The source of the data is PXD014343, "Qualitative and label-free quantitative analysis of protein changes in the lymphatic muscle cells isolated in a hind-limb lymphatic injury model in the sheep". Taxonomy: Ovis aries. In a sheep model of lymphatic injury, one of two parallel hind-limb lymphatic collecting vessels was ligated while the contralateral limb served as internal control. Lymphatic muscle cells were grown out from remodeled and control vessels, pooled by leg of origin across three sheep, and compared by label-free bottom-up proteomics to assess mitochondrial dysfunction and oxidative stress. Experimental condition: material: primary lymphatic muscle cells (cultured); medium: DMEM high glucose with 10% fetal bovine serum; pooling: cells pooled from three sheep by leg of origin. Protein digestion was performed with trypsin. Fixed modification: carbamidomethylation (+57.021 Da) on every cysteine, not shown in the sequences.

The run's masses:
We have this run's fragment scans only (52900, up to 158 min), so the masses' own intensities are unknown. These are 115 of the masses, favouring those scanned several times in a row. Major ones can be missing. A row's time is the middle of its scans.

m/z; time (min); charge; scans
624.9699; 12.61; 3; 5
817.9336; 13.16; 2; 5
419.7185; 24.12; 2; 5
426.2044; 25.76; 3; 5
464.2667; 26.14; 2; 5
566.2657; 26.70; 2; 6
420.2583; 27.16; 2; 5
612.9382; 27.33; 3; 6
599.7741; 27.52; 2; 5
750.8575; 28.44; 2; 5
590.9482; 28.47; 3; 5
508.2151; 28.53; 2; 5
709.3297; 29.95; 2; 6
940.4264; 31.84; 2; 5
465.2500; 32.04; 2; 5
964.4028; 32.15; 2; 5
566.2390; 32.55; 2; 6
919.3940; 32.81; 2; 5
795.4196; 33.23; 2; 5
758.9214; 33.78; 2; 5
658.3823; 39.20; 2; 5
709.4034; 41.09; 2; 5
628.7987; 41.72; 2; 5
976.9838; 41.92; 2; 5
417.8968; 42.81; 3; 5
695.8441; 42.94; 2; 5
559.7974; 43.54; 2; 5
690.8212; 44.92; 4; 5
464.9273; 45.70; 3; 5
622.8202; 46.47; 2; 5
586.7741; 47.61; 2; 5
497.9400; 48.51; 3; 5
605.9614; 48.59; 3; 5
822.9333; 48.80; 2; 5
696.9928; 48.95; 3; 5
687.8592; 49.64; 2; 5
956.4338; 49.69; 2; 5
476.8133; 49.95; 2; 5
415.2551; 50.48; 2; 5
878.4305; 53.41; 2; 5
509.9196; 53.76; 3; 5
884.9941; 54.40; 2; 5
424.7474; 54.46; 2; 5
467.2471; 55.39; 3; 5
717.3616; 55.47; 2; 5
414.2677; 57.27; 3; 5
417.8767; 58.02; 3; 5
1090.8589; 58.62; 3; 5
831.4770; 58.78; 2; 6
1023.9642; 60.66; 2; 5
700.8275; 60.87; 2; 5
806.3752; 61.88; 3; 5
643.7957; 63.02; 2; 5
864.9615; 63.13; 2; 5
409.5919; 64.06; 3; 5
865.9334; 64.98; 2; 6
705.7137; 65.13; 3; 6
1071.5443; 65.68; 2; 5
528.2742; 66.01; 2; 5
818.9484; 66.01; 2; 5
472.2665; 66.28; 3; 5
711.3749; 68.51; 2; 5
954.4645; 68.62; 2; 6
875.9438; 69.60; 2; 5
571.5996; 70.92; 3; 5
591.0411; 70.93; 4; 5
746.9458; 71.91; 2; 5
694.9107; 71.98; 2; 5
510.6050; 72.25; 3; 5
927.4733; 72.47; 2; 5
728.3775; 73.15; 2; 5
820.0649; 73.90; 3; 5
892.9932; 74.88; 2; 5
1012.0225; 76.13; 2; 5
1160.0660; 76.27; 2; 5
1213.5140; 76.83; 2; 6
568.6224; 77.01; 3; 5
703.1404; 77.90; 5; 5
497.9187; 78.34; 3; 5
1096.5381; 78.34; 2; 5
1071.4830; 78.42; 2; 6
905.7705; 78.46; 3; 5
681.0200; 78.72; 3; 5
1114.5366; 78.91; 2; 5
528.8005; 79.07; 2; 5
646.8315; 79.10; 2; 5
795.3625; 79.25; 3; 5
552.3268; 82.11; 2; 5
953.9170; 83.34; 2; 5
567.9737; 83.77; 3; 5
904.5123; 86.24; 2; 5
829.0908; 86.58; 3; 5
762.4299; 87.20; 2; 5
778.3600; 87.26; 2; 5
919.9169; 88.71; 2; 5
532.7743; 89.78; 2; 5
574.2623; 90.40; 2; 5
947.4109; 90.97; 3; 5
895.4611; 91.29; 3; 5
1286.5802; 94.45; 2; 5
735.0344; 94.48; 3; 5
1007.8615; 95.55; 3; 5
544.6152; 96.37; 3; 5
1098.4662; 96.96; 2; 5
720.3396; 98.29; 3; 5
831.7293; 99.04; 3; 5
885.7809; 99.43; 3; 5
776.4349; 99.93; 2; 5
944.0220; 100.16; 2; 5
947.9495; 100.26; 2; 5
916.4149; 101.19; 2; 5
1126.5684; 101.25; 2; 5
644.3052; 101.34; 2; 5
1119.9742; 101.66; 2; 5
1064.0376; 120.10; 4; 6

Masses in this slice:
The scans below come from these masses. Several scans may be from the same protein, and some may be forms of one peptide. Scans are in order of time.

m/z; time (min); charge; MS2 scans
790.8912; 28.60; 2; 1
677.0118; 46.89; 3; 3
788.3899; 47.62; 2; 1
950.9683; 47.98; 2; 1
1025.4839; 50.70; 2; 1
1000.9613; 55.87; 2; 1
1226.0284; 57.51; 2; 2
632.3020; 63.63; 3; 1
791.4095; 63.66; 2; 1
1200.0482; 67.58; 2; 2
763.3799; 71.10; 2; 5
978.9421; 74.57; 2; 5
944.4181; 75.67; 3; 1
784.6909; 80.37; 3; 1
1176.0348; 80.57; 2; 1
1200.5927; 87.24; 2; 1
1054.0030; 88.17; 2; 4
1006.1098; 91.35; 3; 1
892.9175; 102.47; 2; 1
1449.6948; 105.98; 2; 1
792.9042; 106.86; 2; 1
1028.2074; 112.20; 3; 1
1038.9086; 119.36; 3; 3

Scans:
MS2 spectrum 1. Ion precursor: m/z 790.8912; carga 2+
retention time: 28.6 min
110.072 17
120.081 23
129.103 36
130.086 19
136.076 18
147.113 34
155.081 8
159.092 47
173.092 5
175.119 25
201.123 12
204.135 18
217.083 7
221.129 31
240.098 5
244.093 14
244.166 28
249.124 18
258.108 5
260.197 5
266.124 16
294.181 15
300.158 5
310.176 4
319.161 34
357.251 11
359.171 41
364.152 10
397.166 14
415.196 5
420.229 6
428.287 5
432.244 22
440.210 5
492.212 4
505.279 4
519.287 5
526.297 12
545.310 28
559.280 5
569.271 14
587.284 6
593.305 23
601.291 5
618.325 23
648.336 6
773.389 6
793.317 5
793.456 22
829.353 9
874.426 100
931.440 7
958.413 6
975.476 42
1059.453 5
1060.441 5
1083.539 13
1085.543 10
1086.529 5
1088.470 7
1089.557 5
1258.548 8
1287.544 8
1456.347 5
Candidate: TFDQLTPEESKER with an M+1 precursor, 85%
Fragment annotation:
m/z 175.119: y1
m/z 519.287: y4
m/z 648.336: y5
m/z 874.426: y7
m/z 975.476: y8
m/z 249.124: b2
m/z 364.152: b3
m/z 492.212: b4
m/z 587.284: b5-H2O
m/z 221.129: a2
m/z 120.081: immonium F

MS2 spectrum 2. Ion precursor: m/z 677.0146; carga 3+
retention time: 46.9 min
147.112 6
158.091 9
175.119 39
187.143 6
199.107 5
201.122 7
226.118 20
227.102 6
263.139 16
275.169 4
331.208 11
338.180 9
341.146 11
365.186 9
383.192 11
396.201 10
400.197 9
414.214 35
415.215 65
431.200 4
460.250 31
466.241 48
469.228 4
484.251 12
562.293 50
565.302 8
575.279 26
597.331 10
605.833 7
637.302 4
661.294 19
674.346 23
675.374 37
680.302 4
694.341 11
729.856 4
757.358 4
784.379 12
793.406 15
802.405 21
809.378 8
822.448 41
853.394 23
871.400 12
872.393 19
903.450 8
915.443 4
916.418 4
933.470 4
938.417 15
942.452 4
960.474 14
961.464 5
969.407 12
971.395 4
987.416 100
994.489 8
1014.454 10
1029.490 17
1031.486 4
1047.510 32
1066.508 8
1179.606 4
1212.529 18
Candidate: KLSSDYGVLKEDEGVAYR, 85%
Protein: Peroxiredoxin 2 (PRDX2, A0AC11D8D1)
Fragment annotation:
m/z 175.119: y1
m/z 338.180: y2
m/z 565.302: y5
m/z 809.378: y7
m/z 938.417: y8
m/z 1066.508: y9
m/z 1179.606: y10
m/z 694.341: b6
m/z 158.091: y1-NH3
m/z 942.452: y17-NH3^2
m/z 802.405: b15-NH3^2

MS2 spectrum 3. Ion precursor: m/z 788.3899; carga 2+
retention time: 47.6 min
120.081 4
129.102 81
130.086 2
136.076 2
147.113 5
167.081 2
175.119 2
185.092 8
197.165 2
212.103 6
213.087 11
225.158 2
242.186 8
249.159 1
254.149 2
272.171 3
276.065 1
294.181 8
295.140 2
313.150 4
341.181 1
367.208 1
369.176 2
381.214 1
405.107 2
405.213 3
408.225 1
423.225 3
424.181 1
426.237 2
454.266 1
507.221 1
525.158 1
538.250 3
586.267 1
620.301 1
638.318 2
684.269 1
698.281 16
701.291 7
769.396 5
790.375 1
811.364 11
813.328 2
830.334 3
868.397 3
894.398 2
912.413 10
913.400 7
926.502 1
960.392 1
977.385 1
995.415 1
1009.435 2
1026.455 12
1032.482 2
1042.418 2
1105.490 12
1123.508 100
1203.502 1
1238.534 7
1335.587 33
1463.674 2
Candidate: unidentified

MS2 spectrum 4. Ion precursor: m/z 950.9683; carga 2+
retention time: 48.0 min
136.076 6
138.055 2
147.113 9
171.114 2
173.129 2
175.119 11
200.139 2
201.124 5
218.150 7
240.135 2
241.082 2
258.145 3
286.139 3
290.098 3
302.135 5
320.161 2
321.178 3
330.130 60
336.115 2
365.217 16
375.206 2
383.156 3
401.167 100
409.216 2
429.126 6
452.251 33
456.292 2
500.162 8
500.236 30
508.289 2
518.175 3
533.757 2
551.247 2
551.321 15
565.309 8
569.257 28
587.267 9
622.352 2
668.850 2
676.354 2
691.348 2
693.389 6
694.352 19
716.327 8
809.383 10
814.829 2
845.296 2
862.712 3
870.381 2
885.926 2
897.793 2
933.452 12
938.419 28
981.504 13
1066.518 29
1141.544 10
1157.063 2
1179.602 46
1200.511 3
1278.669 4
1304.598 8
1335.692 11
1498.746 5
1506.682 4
Relative to scan 2, the neutral mass is about 128.10 Da lighter. The peaks in common include scan 2's y1, y5, y7, y8, y9 and y10.
Candidate: LSSDYGVLKEDEGVAYR, 99%
Protein: Peroxiredoxin 2 (PRDX2, A0AC11D8D1)
Fragment annotation:
m/z 175.119: y1
m/z 409.216: y3
m/z 508.289: y4
m/z 565.309: y5
m/z 694.352: y6
m/z 809.383: y7
m/z 938.419: y8
m/z 1066.518: y9
m/z 533.757: y9^2
m/z 1179.602: y10
m/z 1278.669: y11
m/z 1335.692: y12
m/z 1498.746: y13
m/z 201.124: b2
m/z 173.129: a2
m/z 286.139: int. EGV
m/z 290.098: int. SSD
m/z 320.161: int. YGV
m/z 401.167: int. DEGV
m/z 136.076: immonium Y

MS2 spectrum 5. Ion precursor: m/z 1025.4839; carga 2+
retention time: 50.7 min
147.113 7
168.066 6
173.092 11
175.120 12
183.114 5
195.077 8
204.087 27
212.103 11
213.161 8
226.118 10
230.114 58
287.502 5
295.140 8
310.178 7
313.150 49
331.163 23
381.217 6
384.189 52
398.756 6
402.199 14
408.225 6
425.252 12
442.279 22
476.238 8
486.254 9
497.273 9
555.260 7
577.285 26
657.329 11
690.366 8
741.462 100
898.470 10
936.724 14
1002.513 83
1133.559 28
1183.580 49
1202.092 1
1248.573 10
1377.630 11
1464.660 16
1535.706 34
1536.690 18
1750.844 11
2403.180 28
Candidate: TQTAIASEDMPNTLTEAEK, 99%
Protein: Spectrin beta chain (JEQ12_013955, A0A6P3YKN4)
Fragment annotation:
m/z 147.113: y1
m/z 476.238: y4
m/z 577.285: y5
m/z 690.366: y6
m/z 1002.513: y9
m/z 1133.559: y10
m/z 1248.573: y11
m/z 1377.630: y12
m/z 1464.660: y13
m/z 1535.706: y14
m/z 230.114: b2
m/z 331.163: b3
m/z 402.199: b4
m/z 212.103: b2-H2O
m/z 313.150: b3-H2O
m/z 384.189: b4-H2O
m/z 497.273: b5-H2O
m/z 173.092: int. TA

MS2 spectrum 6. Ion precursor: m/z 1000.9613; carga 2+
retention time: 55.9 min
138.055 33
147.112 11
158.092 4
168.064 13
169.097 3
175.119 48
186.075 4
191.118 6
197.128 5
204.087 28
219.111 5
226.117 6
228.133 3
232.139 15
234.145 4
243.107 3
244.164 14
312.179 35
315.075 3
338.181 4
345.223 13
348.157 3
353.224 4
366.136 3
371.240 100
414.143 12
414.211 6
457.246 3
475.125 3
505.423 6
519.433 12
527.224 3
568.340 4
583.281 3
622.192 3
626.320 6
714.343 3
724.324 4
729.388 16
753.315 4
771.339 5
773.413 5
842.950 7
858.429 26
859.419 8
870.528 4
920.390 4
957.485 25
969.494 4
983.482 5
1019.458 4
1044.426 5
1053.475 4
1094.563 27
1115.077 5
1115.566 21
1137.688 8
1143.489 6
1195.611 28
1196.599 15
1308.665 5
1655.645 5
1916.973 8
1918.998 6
Candidate: AFEDDDITHVEGSVDPVR, 99%
Protein: Uncharacterized protein (LOC114115876, A0AC11BJL1)
Fragment annotation:
m/z 175.119: y1
m/z 371.240: y3
m/z 729.388: y7
m/z 858.429: y8
m/z 957.485: y9
m/z 1094.563: y10
m/z 1195.611: y11
m/z 1308.665: y12
m/z 219.111: b2
m/z 348.157: b3
m/z 1044.426: b9
m/z 1143.489: b10
m/z 158.092: y1-NH3
m/z 191.118: a2
m/z 197.128: int. PV
m/z 338.181: int. THV

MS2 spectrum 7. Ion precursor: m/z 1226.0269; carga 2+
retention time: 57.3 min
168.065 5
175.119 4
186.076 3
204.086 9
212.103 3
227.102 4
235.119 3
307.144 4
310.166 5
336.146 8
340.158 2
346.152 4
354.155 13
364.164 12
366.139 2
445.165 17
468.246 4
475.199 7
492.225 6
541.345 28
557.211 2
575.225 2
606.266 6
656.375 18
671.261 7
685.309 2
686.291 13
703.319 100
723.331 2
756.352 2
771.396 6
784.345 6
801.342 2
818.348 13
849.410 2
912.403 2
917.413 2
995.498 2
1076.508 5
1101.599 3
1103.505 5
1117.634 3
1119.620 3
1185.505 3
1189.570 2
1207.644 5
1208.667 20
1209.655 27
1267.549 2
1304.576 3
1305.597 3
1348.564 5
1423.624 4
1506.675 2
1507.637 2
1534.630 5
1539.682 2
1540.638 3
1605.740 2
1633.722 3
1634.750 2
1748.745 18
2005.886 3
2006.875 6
Candidate: FCHPELQSGEYWVDPNQGCK, 99%
Protein: Collagen type III alpha 1 chain (COL3A1, A0AC11BLP1)
Fragment annotation:
m/z 307.144: y2
m/z 364.164: y3
m/z 492.225: y4
m/z 606.266: y5
m/z 703.319: y6
m/z 818.348: y7
m/z 917.413: y8
m/z 1103.505: y9
m/z 2006.875: y17
m/z 445.165: b3
m/z 671.261: b5
m/z 784.345: b6
m/z 912.403: b7
m/z 1185.505: b10
m/z 1348.564: b11
m/z 1534.630: b12
m/z 1633.722: b13
m/z 1748.745: b14
m/z 346.152: y3-H2O
m/z 475.199: y4-NH3
m/z 686.291: y6-NH3
m/z 756.352: a6
m/z 212.103: int. PN
m/z 227.102: int. PE
m/z 235.119: int. HP
m/z 468.246: int. PELQ
m/z 557.211: int. PNQGC

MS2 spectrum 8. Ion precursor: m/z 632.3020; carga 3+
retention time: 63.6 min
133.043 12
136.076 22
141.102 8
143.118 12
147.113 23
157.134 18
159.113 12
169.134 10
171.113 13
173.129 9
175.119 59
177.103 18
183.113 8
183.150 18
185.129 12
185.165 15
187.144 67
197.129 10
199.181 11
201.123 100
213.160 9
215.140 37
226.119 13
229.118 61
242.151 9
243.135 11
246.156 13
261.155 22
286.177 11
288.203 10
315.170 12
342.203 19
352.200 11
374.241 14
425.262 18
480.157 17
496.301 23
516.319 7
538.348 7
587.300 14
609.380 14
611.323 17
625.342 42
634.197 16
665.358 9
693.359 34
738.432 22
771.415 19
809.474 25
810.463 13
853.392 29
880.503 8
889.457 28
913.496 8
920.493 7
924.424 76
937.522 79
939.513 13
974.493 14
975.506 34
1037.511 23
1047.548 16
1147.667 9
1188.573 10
Candidate: GGPTCCDPLGAALEAHLR, 99%
Protein: SSD domain-containing protein (JEQ12_011925, A0A835ZKP6)
Fragment annotation:
m/z 175.119: y1
m/z 288.203: y2
m/z 425.262: y3
m/z 496.301: y4
m/z 625.342: y5
m/z 738.432: y6
m/z 809.474: y7
m/z 880.503: y8
m/z 937.522: y9
m/z 1147.667: y11
m/z 920.493: y9-NH3
m/z 242.151: int. LGA
m/z 634.197: int. PTCCD
m/z 133.043: immonium C(cam)

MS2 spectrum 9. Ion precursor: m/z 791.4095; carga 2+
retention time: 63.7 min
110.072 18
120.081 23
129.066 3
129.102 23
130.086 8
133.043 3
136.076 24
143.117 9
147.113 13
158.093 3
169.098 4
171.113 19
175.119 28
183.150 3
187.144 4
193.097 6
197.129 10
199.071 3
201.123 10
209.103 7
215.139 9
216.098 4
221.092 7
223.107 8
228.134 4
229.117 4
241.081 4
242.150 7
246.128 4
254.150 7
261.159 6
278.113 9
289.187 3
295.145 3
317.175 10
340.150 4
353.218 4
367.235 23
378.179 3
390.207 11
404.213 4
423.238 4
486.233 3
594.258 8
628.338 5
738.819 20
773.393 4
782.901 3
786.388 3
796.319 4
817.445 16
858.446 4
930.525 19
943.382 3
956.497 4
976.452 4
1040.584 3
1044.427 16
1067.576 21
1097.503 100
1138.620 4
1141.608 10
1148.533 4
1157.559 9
Candidate: EQWAHLEELSAIR, 55%
Protein: Spectrin beta chain (JEQ12_013955, A0A6P3YKN4), if the peptide is right
Fragment annotation:
m/z 175.119: y1
m/z 817.445: y7
m/z 930.525: y8
m/z 1067.576: y9
m/z 1138.620: y10
m/z 158.093: y1-NH3
m/z 241.081: b2-NH3
m/z 110.072: immonium H

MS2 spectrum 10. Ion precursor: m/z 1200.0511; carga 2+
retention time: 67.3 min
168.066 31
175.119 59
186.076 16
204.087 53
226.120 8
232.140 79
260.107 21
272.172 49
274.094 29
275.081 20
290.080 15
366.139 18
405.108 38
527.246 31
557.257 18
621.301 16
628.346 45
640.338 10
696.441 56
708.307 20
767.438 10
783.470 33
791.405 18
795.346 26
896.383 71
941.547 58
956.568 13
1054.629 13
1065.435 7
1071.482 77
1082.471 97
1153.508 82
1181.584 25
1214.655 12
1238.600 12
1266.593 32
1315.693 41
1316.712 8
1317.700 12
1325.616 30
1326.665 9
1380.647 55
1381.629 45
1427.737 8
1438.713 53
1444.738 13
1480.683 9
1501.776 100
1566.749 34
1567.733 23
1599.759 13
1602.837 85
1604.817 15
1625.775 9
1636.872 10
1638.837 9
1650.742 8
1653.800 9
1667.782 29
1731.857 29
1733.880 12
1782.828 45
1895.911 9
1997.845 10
Candidate: VYCNMETGETCISASPLTIPR, 99%
Protein: Collagen type III alpha 1 chain (COL3A1, A0AC11BLP1)
Fragment annotation:
m/z 175.119: y1
m/z 272.172: y2
m/z 696.441: y6
m/z 783.470: y7
m/z 941.547: y9
m/z 1054.629: y10
m/z 1214.655: y11
m/z 1315.693: y12
m/z 1444.738: y13
m/z 1501.776: y14
m/z 1602.837: y15
m/z 1731.857: y16
m/z 1427.737: y13-NH3
m/z 1997.845: b18-NH3

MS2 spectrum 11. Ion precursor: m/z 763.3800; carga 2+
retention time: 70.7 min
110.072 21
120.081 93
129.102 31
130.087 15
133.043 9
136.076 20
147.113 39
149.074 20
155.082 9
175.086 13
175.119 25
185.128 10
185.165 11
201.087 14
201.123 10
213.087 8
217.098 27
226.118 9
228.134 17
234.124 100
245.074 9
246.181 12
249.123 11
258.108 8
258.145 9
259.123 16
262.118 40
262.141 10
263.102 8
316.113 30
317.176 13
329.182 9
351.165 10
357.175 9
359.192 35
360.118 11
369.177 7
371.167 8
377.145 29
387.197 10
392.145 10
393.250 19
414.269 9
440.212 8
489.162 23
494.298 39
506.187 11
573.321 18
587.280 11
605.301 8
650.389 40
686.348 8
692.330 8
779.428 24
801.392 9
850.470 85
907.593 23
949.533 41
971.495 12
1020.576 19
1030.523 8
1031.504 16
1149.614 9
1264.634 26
Candidate: NFDEAVAEGVTFVK, 99%
Protein: Thioredoxin domain containing 5 (TXNDC5, A0AC11CL13)
Fragment annotation:
m/z 147.113: y1
m/z 246.181: y2
m/z 393.250: y3
m/z 494.298: y4
m/z 650.389: y6
m/z 779.428: y7
m/z 850.470: y8
m/z 949.533: y9
m/z 1020.576: y10
m/z 1149.614: y11
m/z 1264.634: y12
m/z 262.118: b2
m/z 377.145: b3
m/z 506.187: b4
m/z 129.102: y1-H2O
m/z 130.087: y1-NH3
m/z 360.118: b3-NH3
m/z 489.162: b4-NH3
m/z 234.124: a2
m/z 201.087: int. EA
m/z 201.123: int. VT
m/z 249.123: int. TF
m/z 258.108: int. AEG
m/z 258.145: int. GVT
m/z 263.102: int. FD
m/z 316.113: int. DEA
m/z 357.175: int. VAEG
m/z 392.145: int. FDE
m/z 120.081: immonium F

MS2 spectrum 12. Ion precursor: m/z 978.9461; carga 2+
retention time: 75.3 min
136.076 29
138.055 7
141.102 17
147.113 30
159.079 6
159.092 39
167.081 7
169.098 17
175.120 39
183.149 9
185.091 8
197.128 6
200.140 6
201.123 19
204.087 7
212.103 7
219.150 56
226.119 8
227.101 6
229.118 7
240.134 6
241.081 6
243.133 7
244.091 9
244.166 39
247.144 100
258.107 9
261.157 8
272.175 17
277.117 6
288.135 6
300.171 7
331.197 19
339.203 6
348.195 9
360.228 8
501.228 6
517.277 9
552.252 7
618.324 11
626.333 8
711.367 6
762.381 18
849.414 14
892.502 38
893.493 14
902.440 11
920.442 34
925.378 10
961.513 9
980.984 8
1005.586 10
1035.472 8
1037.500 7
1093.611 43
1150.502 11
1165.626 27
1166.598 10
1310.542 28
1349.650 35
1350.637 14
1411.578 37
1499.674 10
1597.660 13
Candidate: VFIWTCDDASGSTWSPK, 99%
Protein: Protein SEC13 homolog (JEQ12_008556, A0A6P3ECE9)
Fragment annotation:
m/z 147.113: y1
m/z 244.166: y2
m/z 331.197: y3
m/z 517.277: y4
m/z 618.324: y5
m/z 762.381: y7
m/z 849.414: y8
m/z 920.442: y9
m/z 1035.472: y10
m/z 1150.502: y11
m/z 1310.542: y12
m/z 1411.578: y13
m/z 1597.660: y14
m/z 247.144: b2
m/z 360.228: b3
m/z 902.440: y9-H2O
m/z 219.150: a2
m/z 167.081: int. SP-H2O
m/z 185.091: int. SP
m/z 272.175: int. IW-CO
m/z 288.135: int. WT
m/z 300.171: int. IW
m/z 159.092: immonium W

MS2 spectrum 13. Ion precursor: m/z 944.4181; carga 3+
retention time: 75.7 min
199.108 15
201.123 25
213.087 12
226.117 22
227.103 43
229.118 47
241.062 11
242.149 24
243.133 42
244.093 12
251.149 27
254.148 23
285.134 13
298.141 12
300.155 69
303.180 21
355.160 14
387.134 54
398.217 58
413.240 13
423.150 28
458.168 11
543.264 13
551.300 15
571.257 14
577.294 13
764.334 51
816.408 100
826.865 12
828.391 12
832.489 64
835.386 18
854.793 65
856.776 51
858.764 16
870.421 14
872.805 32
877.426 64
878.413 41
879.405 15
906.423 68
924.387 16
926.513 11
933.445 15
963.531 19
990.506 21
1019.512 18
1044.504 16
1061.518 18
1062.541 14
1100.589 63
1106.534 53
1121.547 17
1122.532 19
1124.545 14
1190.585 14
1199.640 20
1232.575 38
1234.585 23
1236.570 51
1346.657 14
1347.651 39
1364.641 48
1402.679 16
Candidate: DLPEPDNSESDDSQISEDSLAEKGPR with an M+1 precursor, 35% / DLPEPDN(+0.98)SESDDSQISEDSLAEKGPR, 20%
Protein: Uncharacterized protein (STARD9, A0AC11C1A6), if the peptide is right
Fragment annotation (first sequence):
m/z 816.408: y15^2
m/z 229.118: b2
m/z 201.123: a2

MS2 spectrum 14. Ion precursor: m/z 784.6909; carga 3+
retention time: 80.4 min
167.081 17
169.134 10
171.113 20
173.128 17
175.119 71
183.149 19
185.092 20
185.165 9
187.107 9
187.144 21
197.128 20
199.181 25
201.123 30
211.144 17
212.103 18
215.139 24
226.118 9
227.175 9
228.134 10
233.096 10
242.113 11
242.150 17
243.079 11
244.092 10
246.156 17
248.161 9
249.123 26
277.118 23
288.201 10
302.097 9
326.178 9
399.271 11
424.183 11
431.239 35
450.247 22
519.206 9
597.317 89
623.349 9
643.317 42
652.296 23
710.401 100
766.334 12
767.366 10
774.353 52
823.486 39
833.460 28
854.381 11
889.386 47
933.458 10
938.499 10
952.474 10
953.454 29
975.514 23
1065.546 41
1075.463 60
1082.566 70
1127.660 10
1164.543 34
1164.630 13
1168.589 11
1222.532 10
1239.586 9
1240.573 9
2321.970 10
Candidate: EMNPPDNIDNEGSDIIFFQR with an M+1 precursor, 70% / EMN(+0.98)PPDNIDNEGSDIIFFQR, 10% / EMNPPDN(+0.98)IDNEGSDIIFFQR, 5%
Protein: Interleukin-18 (JEQ12_005921, A0A835ZSN2)
Fragment annotation (first sequence):
m/z 175.119: y1
m/z 450.247: y3
m/z 597.317: y4
m/z 710.401: y5
m/z 823.486: y6
m/z 1082.566: y9
m/z 1065.546: y9-NH3
m/z 243.079: b2-H2O
m/z 233.096: a2
m/z 424.183: int. NPPD
m/z 652.296: int. PPDNID

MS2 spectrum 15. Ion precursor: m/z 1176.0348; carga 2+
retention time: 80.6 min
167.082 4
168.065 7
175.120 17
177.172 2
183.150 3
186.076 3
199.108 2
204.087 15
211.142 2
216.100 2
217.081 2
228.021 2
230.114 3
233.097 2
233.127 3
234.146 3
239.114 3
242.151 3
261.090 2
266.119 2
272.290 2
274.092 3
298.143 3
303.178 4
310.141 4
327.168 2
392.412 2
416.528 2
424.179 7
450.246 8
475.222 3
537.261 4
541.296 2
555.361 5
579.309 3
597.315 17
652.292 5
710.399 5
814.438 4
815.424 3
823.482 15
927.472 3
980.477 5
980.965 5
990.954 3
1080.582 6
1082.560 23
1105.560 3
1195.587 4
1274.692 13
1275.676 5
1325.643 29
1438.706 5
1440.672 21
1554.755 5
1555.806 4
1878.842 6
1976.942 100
Candidate: EMNPPDNIDNEGSDIIFFQR, 99%
Protein: Interleukin-18 (JEQ12_005921, A0A835ZSN2)
Fragment annotation:
m/z 175.120: y1
m/z 303.178: y2
m/z 450.246: y3
m/z 597.315: y4
m/z 710.399: y5
m/z 823.482: y6
m/z 1082.560: y9
m/z 1325.643: y11
m/z 1440.672: y12
m/z 1976.942: y17
m/z 261.090: b2
m/z 233.097: a2
m/z 310.141: int. PPD
m/z 652.292: int. PPDNID

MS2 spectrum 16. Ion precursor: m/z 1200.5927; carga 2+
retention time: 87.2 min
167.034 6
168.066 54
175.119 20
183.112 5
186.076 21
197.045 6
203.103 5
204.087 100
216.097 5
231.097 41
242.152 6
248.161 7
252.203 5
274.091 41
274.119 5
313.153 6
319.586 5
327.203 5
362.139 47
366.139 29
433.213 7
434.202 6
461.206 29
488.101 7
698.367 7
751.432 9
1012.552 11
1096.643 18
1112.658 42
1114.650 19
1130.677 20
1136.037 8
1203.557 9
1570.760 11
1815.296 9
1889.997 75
Candidate: TEMVIQQNTDEVNFYNILTK, 90%
Protein: Carboxypeptidase (JEQ12_003417, A0A836CYI1)
Fragment annotation:
m/z 248.161: y2
m/z 751.432: y6
m/z 1012.552: y8
m/z 1570.760: y13
m/z 231.097: b2
m/z 362.139: b3
m/z 461.206: b4
m/z 203.103: a2
m/z 433.213: a4

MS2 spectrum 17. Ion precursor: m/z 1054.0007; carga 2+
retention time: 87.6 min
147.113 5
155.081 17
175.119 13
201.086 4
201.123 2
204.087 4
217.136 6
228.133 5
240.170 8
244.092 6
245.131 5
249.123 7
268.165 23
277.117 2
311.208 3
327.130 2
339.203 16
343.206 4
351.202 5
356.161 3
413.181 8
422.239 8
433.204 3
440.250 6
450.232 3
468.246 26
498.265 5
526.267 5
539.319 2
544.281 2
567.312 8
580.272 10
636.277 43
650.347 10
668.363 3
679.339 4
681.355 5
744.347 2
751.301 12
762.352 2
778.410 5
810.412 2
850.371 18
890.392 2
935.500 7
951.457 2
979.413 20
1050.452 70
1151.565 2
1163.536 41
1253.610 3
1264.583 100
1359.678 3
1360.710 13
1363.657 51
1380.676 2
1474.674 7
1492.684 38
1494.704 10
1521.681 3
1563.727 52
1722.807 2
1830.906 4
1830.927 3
Candidate: EFPGLAEVTIAEVDCTAER, 99%
Protein: Thioredoxin domain containing 5 (TXNDC5, A0AC11CL13)
Fragment annotation:
m/z 175.119: y1
m/z 636.277: y5
m/z 751.301: y6
m/z 850.371: y7
m/z 979.413: y8
m/z 1050.452: y9
m/z 1163.536: y10
m/z 1264.583: y11
m/z 1363.657: y12
m/z 1492.684: y13
m/z 1563.727: y14
m/z 1830.906: y17
m/z 277.117: b2
m/z 544.281: b5
m/z 744.347: b7
m/z 1474.674: y13-H2O
m/z 356.161: b3-H2O
m/z 413.181: b4-H2O
m/z 526.267: b5-H2O
m/z 249.123: a2
m/z 155.081: int. PG
m/z 201.086: int. AE
m/z 201.123: int. VT
m/z 268.165: int. PGL
m/z 339.203: int. PGLA
m/z 468.246: int. PGLAE
m/z 567.312: int. PGLAEV
Probably co-isolated: GMSLNLEPDNVGVVVFGNDK, charge 2, m/z 1052.52; its peaks: y1 147.113, y4 433.204, y5 580.272, y6 679.339, y7 778.410

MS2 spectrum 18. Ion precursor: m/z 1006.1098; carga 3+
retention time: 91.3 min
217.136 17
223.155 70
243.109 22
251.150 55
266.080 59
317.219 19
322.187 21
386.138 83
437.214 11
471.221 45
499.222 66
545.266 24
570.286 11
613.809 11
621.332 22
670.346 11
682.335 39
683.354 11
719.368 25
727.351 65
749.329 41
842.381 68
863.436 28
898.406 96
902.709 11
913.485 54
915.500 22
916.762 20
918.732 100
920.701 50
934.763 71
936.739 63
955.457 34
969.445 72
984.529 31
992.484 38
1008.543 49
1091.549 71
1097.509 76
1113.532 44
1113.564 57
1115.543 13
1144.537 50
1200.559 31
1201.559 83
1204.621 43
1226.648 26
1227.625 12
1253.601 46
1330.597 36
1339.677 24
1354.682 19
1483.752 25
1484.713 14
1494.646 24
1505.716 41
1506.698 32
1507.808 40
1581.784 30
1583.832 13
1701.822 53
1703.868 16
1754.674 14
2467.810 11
Candidate: NQLDVLCCVEGAADDTGVQASESCLFR with an M+2 precursor, 90%
Protein: SSD domain-containing protein (JEQ12_011925, A0A835ZKP6)
Fragment annotation:
m/z 322.187: y2
m/z 682.335: y5
m/z 898.406: y7
m/z 969.445: y8
m/z 1097.509: y9
m/z 1253.601: y11
m/z 243.109: b2
m/z 471.221: b4
m/z 570.286: b5

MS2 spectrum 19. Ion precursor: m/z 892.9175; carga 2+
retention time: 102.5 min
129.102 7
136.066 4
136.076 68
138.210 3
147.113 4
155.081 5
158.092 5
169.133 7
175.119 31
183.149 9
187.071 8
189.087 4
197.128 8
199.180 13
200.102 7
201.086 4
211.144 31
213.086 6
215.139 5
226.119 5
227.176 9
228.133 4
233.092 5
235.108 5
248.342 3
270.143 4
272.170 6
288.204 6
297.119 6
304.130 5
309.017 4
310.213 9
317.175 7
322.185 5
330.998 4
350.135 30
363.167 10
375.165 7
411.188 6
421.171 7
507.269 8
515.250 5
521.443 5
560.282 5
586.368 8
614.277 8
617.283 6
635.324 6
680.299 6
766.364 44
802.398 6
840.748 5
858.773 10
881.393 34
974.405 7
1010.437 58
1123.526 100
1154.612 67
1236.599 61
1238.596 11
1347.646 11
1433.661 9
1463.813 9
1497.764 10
Candidate: ADYAQLLEDMQNAFR, 99%
Protein: ATPase H+ transporting V1 subunit A (ATP6V1A, A0AC11DYG0)
Fragment annotation:
m/z 175.119: y1
m/z 322.185: y2
m/z 507.269: y4
m/z 635.324: y5
m/z 766.364: y6
m/z 881.393: y7
m/z 1010.437: y8
m/z 1123.526: y9
m/z 1236.599: y10
m/z 187.071: b2
m/z 350.135: b3
m/z 421.171: b4
m/z 158.092: y1-NH3
m/z 1347.646: y11-NH3
m/z 199.180: int. LL-CO
m/z 200.102: int. AQ
m/z 227.176: int. LL
m/z 235.108: int. YA
m/z 363.167: int. YAQ
m/z 136.076: immonium Y

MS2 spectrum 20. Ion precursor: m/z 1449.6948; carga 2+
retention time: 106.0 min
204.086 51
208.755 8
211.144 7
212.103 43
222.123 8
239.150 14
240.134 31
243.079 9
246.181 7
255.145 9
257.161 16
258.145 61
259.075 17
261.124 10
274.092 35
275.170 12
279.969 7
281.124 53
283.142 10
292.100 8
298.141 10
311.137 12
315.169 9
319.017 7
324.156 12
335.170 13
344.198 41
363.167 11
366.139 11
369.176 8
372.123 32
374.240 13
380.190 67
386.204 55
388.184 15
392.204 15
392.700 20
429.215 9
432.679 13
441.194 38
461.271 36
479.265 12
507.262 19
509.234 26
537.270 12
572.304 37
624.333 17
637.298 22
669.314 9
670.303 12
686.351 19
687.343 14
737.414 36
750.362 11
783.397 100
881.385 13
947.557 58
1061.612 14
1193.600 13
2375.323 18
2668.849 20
Candidate: ESYPVFYLFQDGDFENPILYSGAVK, 90%
Protein: Endoplasmic reticulum protein 29 (ERP29, A0AC11DXP0)
Fragment annotation:
m/z 246.181: y2
m/z 374.240: y4
m/z 461.271: y5
m/z 624.333: y6
m/z 737.414: y7
m/z 947.557: y9
m/z 1061.612: y10

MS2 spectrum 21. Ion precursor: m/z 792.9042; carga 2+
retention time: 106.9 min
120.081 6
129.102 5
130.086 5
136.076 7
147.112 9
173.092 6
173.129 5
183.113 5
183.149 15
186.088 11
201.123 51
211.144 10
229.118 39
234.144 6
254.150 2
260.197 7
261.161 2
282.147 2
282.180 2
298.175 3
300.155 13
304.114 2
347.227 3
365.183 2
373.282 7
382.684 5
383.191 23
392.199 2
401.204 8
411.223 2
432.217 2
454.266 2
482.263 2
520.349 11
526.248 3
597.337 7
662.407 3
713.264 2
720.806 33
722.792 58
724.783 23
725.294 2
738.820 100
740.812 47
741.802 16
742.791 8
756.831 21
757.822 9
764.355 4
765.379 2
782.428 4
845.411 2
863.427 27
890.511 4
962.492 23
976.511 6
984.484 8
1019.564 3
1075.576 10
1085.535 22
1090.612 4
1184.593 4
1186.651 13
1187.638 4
Candidate: DLATVTSDMMFLLK, 99%
Protein: Carboxypeptidase (JEQ12_003417, A0A836CYI1)
Fragment annotation:
m/z 147.112: y1
m/z 260.197: y2
m/z 373.282: y3
m/z 520.349: y4
m/z 782.428: y6
m/z 984.484: y8
m/z 1085.535: y9
m/z 1184.593: y10
m/z 229.118: b2
m/z 300.155: b3
m/z 401.204: b4
m/z 129.102: y1-H2O
m/z 130.086: y1-NH3
m/z 282.147: b3-H2O
m/z 383.191: b4-H2O
m/z 482.263: b5-H2O
m/z 201.123: a2
m/z 304.114: int. TSD
m/z 392.199: int. MFL
m/z 120.081: immonium F
Probably co-isolated: VPTAHLEDVLPLAEDITTILSK, charge 3, m/z 792.44; its peaks: y2 234.144, b3 298.175, y3 347.227, y6 662.407, b8 863.427, b9 962.492, y9 1019.564, b10 1075.576

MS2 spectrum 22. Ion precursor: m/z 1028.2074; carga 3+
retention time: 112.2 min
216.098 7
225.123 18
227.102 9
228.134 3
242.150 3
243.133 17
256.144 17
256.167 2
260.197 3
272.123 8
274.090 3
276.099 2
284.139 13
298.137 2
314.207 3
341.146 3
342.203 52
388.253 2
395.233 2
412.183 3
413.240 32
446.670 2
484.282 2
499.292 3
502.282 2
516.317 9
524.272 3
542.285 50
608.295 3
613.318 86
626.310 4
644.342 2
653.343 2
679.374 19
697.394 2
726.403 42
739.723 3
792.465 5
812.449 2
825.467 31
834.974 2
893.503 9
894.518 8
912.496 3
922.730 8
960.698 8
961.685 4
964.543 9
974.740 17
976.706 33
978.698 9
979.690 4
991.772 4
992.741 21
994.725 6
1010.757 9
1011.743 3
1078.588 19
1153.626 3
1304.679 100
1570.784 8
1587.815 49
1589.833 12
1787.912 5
Candidate: (+42.01)-SLVAEALVSQIAAAEPWPENATLYQQLK, 99%
Protein: Uncharacterized protein (A0AC11DU79)
Fragment annotation:
m/z 260.197: y2
m/z 388.253: y3
m/z 516.317: y4
m/z 679.374: y5
m/z 792.465: y6
m/z 893.503: y7
m/z 964.543: y8
m/z 1078.588: y9
m/z 1304.679: y11
m/z 1587.815: y13
m/z 1787.912: y15
m/z 243.133: b2
m/z 342.203: b3
m/z 413.240: b4
m/z 542.285: b5
m/z 613.318: b6
m/z 726.403: b7
m/z 825.467: b8
m/z 912.496: b9
m/z 1153.626: b11
m/z 499.292: y4-NH3
m/z 644.342: y11-NH3^2
m/z 1570.784: y13-NH3
m/z 225.123: b2-H2O
m/z 395.233: b4-H2O
m/z 524.272: b5-H2O
m/z 314.207: a3
m/z 216.098: int. SQ
m/z 227.102: int. EP
m/z 242.150: int. QI
m/z 256.144: int. PW-CO
m/z 256.167: int. IAA
m/z 272.123: int. AEA
m/z 284.139: int. PW
m/z 298.137: int. AEP
m/z 341.146: int. PEN
m/z 412.183: int. PENA
m/z 626.310: int. PENATL

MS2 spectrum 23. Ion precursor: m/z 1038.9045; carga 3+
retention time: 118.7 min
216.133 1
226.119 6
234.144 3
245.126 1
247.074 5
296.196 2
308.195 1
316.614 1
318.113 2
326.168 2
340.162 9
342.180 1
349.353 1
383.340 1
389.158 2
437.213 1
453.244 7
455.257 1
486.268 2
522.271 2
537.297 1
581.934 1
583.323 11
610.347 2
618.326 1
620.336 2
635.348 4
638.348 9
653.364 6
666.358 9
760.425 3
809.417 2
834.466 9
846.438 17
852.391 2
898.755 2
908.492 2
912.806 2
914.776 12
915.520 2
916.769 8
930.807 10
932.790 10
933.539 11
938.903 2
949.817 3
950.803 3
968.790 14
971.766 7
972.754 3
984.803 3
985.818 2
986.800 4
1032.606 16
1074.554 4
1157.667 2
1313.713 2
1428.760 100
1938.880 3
Candidate: unknown

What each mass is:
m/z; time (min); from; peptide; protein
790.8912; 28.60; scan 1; TFDQLTPEESKER with an M+1 precursor; -
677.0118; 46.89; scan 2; KLSSDYGVLKEDEGVAYR; PRDX2
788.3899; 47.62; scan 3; unlabelled; -
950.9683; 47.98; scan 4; LSSDYGVLKEDEGVAYR; PRDX2
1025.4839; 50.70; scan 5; TQTAIASEDMPNTLTEAEK; Spectrin beta chain (A0A6P3YKN4)
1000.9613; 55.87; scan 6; AFEDDDITHVEGSVDPVR; Uncharacterized protein (A0AC11BJL1)
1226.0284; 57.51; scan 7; FCHPELQSGEYWVDPNQGCK; COL3A1
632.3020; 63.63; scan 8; GGPTCCDPLGAALEAHLR; SSD domain-containing protein (A0A835ZKP6)
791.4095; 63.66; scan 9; EQWAHLEELSAIR (uncertain); Spectrin beta chain (A0A6P3YKN4), if the peptide is right
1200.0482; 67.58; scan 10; VYCNMETGETCISASPLTIPR; COL3A1
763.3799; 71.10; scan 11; NFDEAVAEGVTFVK; TXNDC5
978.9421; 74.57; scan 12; VFIWTCDDASGSTWSPK; Protein SEC13 homolog (A0A6P3ECE9)
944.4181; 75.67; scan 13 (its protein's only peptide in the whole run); DLPEPDNSESDDSQISEDSLAEKGPR with an M+1 precursor (only a guess); STARD9, if the peptide is right (rests on one peptide)
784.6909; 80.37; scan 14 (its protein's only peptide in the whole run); EMNPPDNIDNEGSDIIFFQR with an M+1 precursor (uncertain); Interleukin-18 (A0A835ZSN2) (rests on one peptide)
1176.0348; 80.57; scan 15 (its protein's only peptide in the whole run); EMNPPDNIDNEGSDIIFFQR; Interleukin-18 (A0A835ZSN2) (rests on one peptide)
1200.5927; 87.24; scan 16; TEMVIQQNTDEVNFYNILTK; Carboxypeptidase (A0A836CYI1)
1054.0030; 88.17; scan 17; EFPGLAEVTIAEVDCTAER; TXNDC5
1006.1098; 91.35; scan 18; NQLDVLCCVEGAADDTGVQASESCLFR with an M+2 precursor; SSD domain-containing protein (A0A835ZKP6)
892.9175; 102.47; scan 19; ADYAQLLEDMQNAFR; ATP6V1A
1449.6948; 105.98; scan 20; ESYPVFYLFQDGDFENPILYSGAVK; ERP29
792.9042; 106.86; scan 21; DLATVTSDMMFLLK; Carboxypeptidase (A0A836CYI1)
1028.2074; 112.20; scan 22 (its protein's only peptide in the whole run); (+42.01)-SLVAEALVSQIAAAEPWPENATLYQQLK; Uncharacterized protein (A0AC11DU79) (rests on one peptide)
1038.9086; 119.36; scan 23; unlabelled; -

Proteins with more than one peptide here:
- Scans 2 and 4: 2 peptides of Peroxiredoxin 2 (PRDX2, A0AC11D8D1). These scans cover residues 113-130 of its 201 residues.
- Scans 7 and 10: 2 peptides of Collagen type III alpha 1 chain (COL3A1, A0AC11BLP1). These scans cover residues 1268-1287 and 1293-1313 of its 1467 residues.
- Scans 8 and 18: 2 peptides of SSD domain-containing protein (JEQ12_011925, A0A835ZKP6). These scans cover residues 319-336 and 793-819 of its 1277 residues.
- Scans 11 and 17: 2 peptides of Thioredoxin domain containing 5 (TXNDC5, A0AC11CL13). These scans cover residues 353-366 and 389-407 of its 454 residues.
- Scans 16 and 21: 2 peptides of Carboxypeptidase (JEQ12_003417, A0A836CYI1). These scans cover residues 134-147 and 256-275 of its 452 residues.